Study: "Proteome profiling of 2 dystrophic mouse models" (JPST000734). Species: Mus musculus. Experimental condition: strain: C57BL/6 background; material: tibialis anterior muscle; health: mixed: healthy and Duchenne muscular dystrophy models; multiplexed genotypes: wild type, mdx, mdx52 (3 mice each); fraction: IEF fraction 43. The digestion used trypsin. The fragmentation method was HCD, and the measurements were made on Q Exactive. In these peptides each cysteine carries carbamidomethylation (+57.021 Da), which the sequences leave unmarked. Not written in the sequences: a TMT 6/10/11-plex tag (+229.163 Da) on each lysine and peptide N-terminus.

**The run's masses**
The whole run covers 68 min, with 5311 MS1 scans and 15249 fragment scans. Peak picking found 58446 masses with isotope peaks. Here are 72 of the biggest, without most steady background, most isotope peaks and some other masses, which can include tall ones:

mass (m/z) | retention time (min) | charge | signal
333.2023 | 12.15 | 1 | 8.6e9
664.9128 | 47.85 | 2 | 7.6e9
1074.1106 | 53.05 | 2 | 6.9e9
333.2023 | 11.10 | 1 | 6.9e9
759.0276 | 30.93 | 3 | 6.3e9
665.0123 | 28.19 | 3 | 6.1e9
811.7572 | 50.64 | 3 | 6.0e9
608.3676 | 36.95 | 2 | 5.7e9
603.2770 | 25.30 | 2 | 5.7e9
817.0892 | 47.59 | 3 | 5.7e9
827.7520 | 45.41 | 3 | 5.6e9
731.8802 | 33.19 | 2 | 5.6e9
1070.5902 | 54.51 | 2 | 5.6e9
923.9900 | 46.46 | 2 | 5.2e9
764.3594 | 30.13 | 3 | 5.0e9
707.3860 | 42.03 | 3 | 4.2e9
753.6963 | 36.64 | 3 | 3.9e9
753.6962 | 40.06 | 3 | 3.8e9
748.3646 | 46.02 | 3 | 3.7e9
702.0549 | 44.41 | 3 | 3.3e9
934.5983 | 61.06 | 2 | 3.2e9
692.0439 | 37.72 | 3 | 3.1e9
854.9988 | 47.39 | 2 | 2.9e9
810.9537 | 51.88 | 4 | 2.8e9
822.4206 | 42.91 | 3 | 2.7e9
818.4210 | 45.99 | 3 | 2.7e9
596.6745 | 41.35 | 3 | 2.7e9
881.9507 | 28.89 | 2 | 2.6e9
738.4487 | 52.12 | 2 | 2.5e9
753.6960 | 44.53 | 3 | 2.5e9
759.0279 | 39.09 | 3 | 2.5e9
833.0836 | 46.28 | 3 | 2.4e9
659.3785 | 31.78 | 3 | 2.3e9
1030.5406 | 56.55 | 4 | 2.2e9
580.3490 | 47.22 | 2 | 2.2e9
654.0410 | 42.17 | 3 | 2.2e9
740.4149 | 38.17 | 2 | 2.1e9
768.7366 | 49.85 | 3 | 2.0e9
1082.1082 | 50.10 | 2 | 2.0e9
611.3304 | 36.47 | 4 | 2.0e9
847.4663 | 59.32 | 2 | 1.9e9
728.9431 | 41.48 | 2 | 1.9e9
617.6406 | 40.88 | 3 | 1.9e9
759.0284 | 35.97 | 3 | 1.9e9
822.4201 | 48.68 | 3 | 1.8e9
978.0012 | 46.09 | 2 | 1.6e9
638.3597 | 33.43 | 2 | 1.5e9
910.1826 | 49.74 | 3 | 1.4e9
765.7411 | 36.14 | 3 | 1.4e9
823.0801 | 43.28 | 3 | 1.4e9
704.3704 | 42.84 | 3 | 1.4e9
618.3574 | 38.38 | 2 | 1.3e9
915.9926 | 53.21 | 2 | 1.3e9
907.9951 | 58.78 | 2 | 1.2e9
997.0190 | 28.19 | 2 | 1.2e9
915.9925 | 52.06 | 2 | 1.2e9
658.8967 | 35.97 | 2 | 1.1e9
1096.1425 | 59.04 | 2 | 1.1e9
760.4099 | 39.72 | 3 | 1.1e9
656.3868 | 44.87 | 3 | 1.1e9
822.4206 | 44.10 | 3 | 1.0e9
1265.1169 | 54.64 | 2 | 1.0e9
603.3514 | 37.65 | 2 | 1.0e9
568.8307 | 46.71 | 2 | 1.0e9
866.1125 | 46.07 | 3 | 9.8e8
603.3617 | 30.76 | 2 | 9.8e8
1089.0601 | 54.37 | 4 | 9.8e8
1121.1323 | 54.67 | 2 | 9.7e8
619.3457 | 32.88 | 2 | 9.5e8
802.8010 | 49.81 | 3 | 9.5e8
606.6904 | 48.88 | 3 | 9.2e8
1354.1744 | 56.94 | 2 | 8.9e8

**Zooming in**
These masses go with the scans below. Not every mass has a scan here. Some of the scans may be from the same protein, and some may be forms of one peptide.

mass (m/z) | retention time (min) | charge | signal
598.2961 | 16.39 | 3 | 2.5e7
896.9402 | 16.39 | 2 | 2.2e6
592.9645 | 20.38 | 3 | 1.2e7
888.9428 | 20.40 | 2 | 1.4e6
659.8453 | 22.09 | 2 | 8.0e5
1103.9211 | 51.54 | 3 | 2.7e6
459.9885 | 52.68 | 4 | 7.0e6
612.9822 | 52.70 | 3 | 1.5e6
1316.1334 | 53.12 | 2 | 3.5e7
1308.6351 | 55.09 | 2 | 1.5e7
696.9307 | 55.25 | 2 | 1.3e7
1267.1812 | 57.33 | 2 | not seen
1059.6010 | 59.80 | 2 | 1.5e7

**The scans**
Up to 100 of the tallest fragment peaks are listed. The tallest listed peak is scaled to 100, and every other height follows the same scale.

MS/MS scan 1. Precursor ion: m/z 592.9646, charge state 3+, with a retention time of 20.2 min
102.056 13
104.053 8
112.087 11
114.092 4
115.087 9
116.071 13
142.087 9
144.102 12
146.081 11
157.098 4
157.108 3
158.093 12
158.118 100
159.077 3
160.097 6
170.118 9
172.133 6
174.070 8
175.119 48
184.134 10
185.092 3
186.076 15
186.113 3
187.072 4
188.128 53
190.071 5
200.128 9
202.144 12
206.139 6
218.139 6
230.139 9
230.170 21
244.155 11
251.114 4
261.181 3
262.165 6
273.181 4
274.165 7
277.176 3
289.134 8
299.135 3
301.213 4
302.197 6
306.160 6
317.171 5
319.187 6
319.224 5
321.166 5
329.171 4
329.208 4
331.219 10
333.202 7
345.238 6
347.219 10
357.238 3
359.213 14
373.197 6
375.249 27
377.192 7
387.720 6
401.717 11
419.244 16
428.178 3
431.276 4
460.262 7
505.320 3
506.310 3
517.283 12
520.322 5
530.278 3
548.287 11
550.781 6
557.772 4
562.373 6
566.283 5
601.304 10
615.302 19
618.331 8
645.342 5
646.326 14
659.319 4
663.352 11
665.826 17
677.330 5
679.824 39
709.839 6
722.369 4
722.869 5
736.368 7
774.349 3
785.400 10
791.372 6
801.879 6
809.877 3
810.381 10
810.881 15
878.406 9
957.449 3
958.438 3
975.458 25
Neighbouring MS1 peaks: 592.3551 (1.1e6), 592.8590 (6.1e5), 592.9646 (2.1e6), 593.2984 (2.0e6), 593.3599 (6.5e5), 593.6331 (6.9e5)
Fragment ions: 102.056 -> immonium E, 104.053 -> immonium M, 112.087 -> immonium R-NH3, 157.108 -> y1-H2O, 158.093 -> y1-NH3, 175.119 -> y1, 230.170 -> intact tag, 289.134 -> y2-NH3, 299.135 -> internal PSN, 306.160 -> y2, 331.219 -> a1, 359.213 -> b1, 401.717 -> b5++, 419.244 -> y3, 428.178 -> internal PSNE, 460.262 -> b2, 517.283 -> b3, 530.278 -> y4-H2O, 548.287 -> y4, 550.781 -> b8++, 557.772 -> y9-NH3++, 566.283 -> y9++, 615.302 -> b9++, 618.331 -> a4, 646.326 -> b4, 659.319 -> y11++, 677.330 -> y5, 679.824 -> b10++, 709.839 -> y12++, 736.368 -> b11++, 774.349 -> y6-NH3, 785.400 -> b5-NH3, 791.372 -> y6, 801.879 -> b12++, 878.406 -> y7, 957.449 -> y8-H2O, 958.438 -> y8-NH3, 975.458 -> y8
ID: ETGERPSNEEIMR - 0.99
From: Mitochondrial proton/calcium exchanger protein (Letm1, Q9Z2I0)

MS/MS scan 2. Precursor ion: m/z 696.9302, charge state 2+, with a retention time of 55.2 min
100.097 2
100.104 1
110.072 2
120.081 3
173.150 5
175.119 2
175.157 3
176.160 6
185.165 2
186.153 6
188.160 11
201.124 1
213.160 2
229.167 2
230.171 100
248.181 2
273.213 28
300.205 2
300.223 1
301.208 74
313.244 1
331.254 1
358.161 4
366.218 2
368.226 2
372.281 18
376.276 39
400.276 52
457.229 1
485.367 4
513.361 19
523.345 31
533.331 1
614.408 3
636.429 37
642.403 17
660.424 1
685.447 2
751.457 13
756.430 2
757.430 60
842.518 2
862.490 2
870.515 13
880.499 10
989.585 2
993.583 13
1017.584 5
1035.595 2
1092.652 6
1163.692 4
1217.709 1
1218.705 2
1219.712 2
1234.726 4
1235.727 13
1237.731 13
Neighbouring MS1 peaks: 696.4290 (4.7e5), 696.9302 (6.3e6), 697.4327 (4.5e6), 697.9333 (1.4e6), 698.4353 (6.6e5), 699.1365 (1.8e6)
Fragment ions: 120.081 -> immonium F, 185.165 -> internal VL-CO, 213.160 -> internal VL, 230.171 -> intact tag, 273.213 -> a1, 301.208 -> b1, 358.161 -> internal LED, 372.281 -> a2, 376.276 -> y1, 400.276 -> b2, 457.229 -> internal VLED, 485.367 -> a3, 513.361 -> b3, 523.345 -> y2, 614.408 -> a4, 636.429 -> y3, 642.403 -> b4, 751.457 -> y4, 757.430 -> b5, 842.518 -> a6, 862.490 -> y5-H2O, 870.515 -> b6, 880.499 -> y5, 989.585 -> a7, 993.583 -> y6, 1017.584 -> b7, 1092.652 -> y7
ID: AVLEDIFK - 0.99
From: Peptidyl-prolyl cis-trans isomerase FKBP7 (Fkbp7, O54998)

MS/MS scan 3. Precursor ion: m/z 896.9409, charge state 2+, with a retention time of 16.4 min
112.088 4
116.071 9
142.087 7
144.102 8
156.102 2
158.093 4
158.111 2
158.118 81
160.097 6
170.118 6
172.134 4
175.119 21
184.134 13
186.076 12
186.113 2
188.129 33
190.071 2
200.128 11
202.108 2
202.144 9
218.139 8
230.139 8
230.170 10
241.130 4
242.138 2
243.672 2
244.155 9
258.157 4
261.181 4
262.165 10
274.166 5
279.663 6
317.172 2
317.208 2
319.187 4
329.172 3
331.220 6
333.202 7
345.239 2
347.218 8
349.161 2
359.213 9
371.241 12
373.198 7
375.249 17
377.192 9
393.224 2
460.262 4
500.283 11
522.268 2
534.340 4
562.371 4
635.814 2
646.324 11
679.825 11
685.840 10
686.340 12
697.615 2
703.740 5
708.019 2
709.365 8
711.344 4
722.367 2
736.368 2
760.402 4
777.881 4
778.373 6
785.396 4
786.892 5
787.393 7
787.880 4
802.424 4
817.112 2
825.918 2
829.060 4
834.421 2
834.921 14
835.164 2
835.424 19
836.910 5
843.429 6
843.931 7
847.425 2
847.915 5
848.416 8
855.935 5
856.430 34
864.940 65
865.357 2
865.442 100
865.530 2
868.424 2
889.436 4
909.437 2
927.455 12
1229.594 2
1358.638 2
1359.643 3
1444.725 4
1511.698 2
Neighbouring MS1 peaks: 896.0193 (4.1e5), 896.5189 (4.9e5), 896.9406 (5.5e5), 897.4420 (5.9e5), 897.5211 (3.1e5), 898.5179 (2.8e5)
Against scan 1, the neutral mass is about 16.00 Da heavier. Recurring here: scan 1's b1, b2, b4, b10++, b11++ and y1.
Fragment ions: 112.088 -> immonium R-NH3, 158.093 -> y1-NH3, 175.119 -> y1, 230.170 -> intact tag, 258.157 -> y2-CH4SO, 331.220 -> a1, 359.213 -> b1, 371.241 -> y3-CH4SO, 460.262 -> b2, 500.283 -> y4-CH4SO, 646.324 -> b4, 679.825 -> b10++, 736.368 -> b11++, 785.396 -> b5-NH3, 802.424 -> b5, 864.940 -> precursor-CH4SO++, 865.442 -> precursor-CH4SO++ iso1, 927.455 -> y8-CH4SO, 1229.594 -> b9, 1358.638 -> b10
ID: ETGERPSNEEIM(ox)R - 0.90
From: Mitochondrial proton/calcium exchanger protein (Letm1, Q9Z2I0)

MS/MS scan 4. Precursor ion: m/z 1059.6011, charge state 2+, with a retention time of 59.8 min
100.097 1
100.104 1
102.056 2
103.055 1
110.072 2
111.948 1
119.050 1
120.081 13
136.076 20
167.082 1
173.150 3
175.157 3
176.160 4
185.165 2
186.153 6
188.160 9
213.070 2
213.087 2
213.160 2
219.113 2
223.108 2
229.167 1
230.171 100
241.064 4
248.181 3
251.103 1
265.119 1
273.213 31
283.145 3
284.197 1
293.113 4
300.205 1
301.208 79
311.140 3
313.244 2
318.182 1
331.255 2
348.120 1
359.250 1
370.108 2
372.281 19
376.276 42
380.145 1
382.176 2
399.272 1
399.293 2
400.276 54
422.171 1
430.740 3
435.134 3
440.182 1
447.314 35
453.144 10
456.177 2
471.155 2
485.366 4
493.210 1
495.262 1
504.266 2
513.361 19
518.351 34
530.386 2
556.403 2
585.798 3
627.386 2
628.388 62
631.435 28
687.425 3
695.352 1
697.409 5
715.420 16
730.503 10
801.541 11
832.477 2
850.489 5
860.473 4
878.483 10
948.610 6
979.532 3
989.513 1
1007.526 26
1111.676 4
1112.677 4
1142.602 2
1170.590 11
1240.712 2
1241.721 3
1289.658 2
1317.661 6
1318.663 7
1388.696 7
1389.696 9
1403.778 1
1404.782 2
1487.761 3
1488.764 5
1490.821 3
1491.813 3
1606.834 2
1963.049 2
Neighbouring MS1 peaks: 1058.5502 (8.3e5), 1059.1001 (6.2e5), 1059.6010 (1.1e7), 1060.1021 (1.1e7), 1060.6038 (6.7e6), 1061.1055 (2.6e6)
Fragment ions: 102.056 -> immonium E, 120.081 -> immonium F, 136.076 -> immonium Y, 185.165 -> internal VL-CO, 213.160 -> internal VL, 219.113 -> internal FA, 223.108 -> internal SY-CO, 230.171 -> intact tag, 251.103 -> internal SY, 265.119 -> internal YE-CO, 273.213 -> a1, 283.145 -> internal YF-CO, 284.197 -> internal AVL, 293.113 -> internal YE, 301.208 -> b1, 311.140 -> internal YF, 318.182 -> internal FAV, 359.250 -> y1-NH3, 372.281 -> a2, 376.276 -> y1, 380.145 -> internal SYE, 382.176 -> internal YFA, 400.276 -> b2, 422.171 -> internal EYF-H2O, 440.182 -> internal EYF, 447.314 -> y2, 456.177 -> internal YEY, 485.366 -> a3, 513.361 -> b3, 518.351 -> y3, 628.388 -> b4, 631.435 -> y4, 687.425 -> a5, 697.409 -> b5-H2O, 715.420 -> b5, 730.503 -> y5, 801.541 -> y6, 850.489 -> a6, 860.473 -> b6-H2O, 878.483 -> b6, 948.610 -> y7, 979.532 -> a7, 989.513 -> b7-H2O, 1007.526 -> b7, 1111.676 -> y8, 1112.677 -> y8 iso1, 1142.602 -> a8, 1170.590 -> b8, 1240.712 -> y9, 1241.721 -> y9 iso1, 1289.658 -> a9, 1317.661 -> b9, 1318.663 -> b9 iso1, 1388.696 -> b10, 1389.696 -> b10 iso1, 1403.778 -> y10, 1404.782 -> y10 iso1, 1487.761 -> b11, 1488.764 -> b11 iso1, 1490.821 -> y11, 1491.813 -> y11 iso1
ID: AVLDSYEYFAVLAAK - 0.99
From: Small ribosomal subunit protein uS10m (Mrps10, Q80ZK0)

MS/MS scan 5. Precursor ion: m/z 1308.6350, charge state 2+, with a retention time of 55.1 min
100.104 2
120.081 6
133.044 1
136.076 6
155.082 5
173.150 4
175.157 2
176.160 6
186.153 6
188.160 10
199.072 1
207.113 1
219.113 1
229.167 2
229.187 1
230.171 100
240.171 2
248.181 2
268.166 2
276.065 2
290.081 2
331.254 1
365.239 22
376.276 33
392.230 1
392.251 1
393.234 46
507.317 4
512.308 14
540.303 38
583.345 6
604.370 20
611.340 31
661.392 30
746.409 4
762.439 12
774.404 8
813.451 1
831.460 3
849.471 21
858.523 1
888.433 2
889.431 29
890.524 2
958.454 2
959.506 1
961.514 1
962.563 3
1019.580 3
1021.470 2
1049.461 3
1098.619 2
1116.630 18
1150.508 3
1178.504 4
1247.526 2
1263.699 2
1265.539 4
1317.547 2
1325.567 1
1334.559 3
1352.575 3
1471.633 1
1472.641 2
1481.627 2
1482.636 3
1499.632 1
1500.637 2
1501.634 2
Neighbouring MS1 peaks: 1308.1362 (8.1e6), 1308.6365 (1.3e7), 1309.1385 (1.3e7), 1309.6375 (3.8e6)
Fragment ions: 120.081 -> immonium F, 133.044 -> immonium C(cam), 136.076 -> immonium Y, 155.082 -> internal PG, 219.113 -> internal FA, 230.171 -> intact tag, 268.166 -> internal PGI, 276.065 -> internal DC, 290.081 -> internal CE, 365.239 -> a1, 376.276 -> y1, 393.234 -> b1, 507.317 -> y2, 512.308 -> a2, 540.303 -> b2, 583.345 -> a3, 604.370 -> y3, 611.340 -> b3, 661.392 -> y4, 746.409 -> a4, 762.439 -> y5, 774.404 -> b4, 831.460 -> y6-H2O, 849.471 -> y6, 889.431 -> b5, 962.563 -> y7, 1019.580 -> y8, 1021.470 -> a6, 1049.461 -> b6, 1098.619 -> y9-H2O, 1116.630 -> y9, 1150.508 -> a7, 1178.504 -> b7, 1247.526 -> b8-H2O, 1263.699 -> y10, 1265.539 -> b8, 1334.559 -> b9-H2O, 1352.575 -> b9, 1471.633 -> a10, 1472.641 -> a10 iso1, 1481.627 -> b10-H2O, 1482.636 -> b10-H2O iso1, 1499.632 -> b10, 1500.637 -> b10 iso1, 1501.634 -> b10 iso2
ID: YFAYDCESSFPGISTGPMK selected as M+1 - 0.99
From: Laminin subunit beta-1 (Lamb1, P02469)

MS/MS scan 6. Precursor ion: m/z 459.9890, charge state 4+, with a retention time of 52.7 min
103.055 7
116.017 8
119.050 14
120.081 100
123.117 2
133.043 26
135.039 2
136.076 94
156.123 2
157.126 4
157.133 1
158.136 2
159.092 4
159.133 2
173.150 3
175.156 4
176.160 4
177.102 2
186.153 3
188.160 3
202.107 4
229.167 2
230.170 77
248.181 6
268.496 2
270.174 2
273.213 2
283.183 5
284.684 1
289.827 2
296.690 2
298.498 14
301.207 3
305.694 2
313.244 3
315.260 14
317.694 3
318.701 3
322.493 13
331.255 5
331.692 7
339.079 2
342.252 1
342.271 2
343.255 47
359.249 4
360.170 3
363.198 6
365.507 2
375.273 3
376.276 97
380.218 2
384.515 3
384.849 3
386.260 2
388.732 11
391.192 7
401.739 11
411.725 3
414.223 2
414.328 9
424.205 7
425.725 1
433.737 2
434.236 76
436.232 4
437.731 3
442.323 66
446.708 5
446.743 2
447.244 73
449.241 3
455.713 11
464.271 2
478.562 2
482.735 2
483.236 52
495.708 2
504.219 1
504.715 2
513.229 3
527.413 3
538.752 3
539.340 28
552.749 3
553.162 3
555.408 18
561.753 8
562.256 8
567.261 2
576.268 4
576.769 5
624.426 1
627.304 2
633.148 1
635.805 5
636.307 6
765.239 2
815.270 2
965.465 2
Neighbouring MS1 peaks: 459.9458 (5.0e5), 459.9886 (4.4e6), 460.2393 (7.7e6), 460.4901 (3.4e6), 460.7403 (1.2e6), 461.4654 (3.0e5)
Fragment ions: 120.081 -> immonium F, 133.043 -> immonium C(cam), 136.076 -> immonium Y, 230.170 -> intact tag, 270.174 -> y2++, 315.260 -> a1, 343.255 -> b1, 359.249 -> y1-NH3, 376.276 -> y1, 414.328 -> a2, 442.323 -> b2, 504.219 -> y6-H2O++, 504.715 -> y6-NH3++, 513.229 -> y6++, 527.413 -> a3, 539.340 -> y2, 552.749 -> y7-H2O++, 555.408 -> b3, 561.753 -> y7++, 562.256 -> y7++ iso1, 965.465 -> b6
ID: LVICPDEGFYK plus a calcium ion in place of two protons (+37.947 Da), site not determined - 0.90
From: NEDD8-conjugating enzyme Ubc12 (Ube2m, P61082)

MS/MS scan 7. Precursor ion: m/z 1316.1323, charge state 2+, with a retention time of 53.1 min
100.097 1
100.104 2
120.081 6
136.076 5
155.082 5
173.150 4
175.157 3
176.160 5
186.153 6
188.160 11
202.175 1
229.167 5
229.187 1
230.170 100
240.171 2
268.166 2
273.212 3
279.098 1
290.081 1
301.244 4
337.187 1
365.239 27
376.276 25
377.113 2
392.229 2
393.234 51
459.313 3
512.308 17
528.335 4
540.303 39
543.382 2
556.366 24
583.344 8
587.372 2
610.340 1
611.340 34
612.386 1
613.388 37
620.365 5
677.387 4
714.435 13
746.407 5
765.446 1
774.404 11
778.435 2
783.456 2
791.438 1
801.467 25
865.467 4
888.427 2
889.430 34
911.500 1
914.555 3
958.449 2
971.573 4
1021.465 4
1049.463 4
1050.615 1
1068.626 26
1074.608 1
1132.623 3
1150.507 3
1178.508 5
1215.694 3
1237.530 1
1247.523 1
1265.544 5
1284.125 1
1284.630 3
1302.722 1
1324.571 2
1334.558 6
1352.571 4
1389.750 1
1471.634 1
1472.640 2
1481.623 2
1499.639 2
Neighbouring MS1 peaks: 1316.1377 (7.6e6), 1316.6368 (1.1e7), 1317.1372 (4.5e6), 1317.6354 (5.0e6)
Fragment ions: 120.081 -> immonium F, 136.076 -> immonium Y, 155.082 -> internal PG, 230.170 -> intact tag, 268.166 -> internal PGI, 279.098 -> internal YD, 290.081 -> internal CE, 365.239 -> a1, 376.276 -> y1, 377.113 -> internal CES, 393.234 -> b1, 459.313 -> y2-CH4SO, 512.308 -> a2, 540.303 -> b2, 556.366 -> y3-CH4SO, 583.344 -> a3, 611.340 -> b3, 613.388 -> y4-CH4SO, 620.365 -> y3, 677.387 -> y4, 714.435 -> y5-CH4SO, 746.407 -> a4, 774.404 -> b4, 778.435 -> y5, 801.467 -> y6-CH4SO, 865.467 -> y6, 889.430 -> b5, 914.555 -> y7-CH4SO, 971.573 -> y8-CH4SO, 1021.465 -> a6, 1049.463 -> b6, 1068.626 -> y9-CH4SO, 1132.623 -> y9, 1150.507 -> a7, 1178.508 -> b7, 1215.694 -> y10-CH4SO, 1247.523 -> b8-H2O, 1265.544 -> b8, 1284.125 -> precursor-CH4SO++, 1284.630 -> precursor-CH4SO++ iso1, 1302.722 -> y11-CH4SO, 1324.571 -> a9, 1334.558 -> b9-H2O, 1352.571 -> b9, 1471.634 -> a10, 1472.640 -> a10 iso1, 1481.623 -> b10-H2O, 1499.639 -> b10
ID: YFAYDCESSFPGISTGPM(ox)K - 0.99
From: Laminin subunit beta-1 (Lamb1, P02469)

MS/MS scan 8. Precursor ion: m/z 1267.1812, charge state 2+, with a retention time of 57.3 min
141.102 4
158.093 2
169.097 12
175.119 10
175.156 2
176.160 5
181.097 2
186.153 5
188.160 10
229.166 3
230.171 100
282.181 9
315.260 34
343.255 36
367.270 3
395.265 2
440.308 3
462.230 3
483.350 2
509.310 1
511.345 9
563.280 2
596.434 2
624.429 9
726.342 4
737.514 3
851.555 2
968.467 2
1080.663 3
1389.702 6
Fragment ions: 141.102 -> internal PA-CO, 158.093 -> y1-NH3, 169.097 -> internal PA, 175.119 -> y1, 230.171 -> intact tag, 282.181 -> internal PAL, 315.260 -> a1, 343.255 -> b1, 395.265 -> internal PALL, 440.308 -> b2, 462.230 -> y4, 483.350 -> a3, 509.310 -> internal PALLN, 511.345 -> b3, 563.280 -> y5, 596.434 -> a4, 624.429 -> b4, 726.342 -> y6, 737.514 -> b5, 851.555 -> b6, 968.467 -> y8, 1080.663 -> b8, 1389.702 -> y12-CH4SO
ID: IPALLNTQPM(ox)LQLEYTATDR - 0.99
From: Fatty acid synthase (Fasn, P19096)

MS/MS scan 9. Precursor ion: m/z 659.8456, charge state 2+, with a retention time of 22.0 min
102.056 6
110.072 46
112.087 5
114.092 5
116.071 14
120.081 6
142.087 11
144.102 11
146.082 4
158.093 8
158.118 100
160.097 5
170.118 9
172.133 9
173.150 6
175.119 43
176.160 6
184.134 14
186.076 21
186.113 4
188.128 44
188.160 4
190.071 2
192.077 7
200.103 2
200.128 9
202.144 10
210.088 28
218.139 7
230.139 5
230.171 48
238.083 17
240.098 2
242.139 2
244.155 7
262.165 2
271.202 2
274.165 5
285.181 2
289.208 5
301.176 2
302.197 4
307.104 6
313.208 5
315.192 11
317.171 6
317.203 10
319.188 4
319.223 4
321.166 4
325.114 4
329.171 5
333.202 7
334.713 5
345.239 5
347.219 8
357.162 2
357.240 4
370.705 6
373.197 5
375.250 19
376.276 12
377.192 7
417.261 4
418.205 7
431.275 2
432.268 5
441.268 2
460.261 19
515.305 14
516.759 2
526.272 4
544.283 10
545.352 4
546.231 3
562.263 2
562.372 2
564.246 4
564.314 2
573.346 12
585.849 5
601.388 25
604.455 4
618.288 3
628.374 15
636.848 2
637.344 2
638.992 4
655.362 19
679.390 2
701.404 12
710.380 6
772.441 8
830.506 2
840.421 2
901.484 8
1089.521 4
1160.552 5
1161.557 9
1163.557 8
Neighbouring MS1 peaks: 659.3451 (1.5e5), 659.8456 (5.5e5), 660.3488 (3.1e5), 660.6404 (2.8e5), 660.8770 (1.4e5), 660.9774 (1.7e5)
Fragment ions: 102.056 -> immonium E, 112.087 -> immonium R-NH3, 158.093 -> y1-NH3, 175.119 -> y1, 230.171 -> intact tag, 289.208 -> a1, 317.203 -> b1, 418.205 -> y3, 432.268 -> a2, 460.261 -> b2, 545.352 -> a3, 573.346 -> b3, 618.288 -> y5, 701.404 -> b4, 772.441 -> b5, 901.484 -> b6
ID: SE(me)IQAEQDR - 0.90
From: MICOS complex subunit Mic60 (Immt, Q8CAQ8)

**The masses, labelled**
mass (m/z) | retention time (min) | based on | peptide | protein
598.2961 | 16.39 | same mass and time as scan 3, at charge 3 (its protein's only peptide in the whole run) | ETGERPSNEEIM(ox)R | Letm1 (rests on one peptide)
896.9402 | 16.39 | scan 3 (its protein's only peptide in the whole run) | ETGERPSNEEIM(ox)R | Letm1 (rests on one peptide)
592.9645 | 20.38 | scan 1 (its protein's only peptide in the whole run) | ETGERPSNEEIMR | Letm1 (rests on one peptide)
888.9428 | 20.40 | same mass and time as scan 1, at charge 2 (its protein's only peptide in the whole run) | ETGERPSNEEIMR | Letm1 (rests on one peptide)
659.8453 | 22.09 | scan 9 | SE(me)IQAEQDR | Immt
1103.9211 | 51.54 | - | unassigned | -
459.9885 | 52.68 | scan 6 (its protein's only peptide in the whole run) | LVICPDEGFYK plus a calcium ion in place of two protons (+37.947 Da), site not determined | Ube2m (rests on one peptide)
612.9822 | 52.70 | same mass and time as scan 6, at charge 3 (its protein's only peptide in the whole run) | LVICPDEGFYK with a calcium ion in place of two protons (+37.947 Da); the site is not settled | Ube2m (rests on one peptide)
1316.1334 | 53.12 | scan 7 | YFAYDCESSFPGISTGPM(ox)K | Lamb1
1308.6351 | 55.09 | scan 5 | YFAYDCESSFPGISTGPMK selected as M+1 | Lamb1
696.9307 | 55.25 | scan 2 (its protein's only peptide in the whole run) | AVLEDIFK | Fkbp7 (rests on one peptide)
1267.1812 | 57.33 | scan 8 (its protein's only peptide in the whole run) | IPALLNTQPM(ox)LQLEYTATDR | Fasn (rests on one peptide)
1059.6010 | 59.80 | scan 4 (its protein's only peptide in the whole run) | AVLDSYEYFAVLAAK | Mrps10 (rests on one peptide)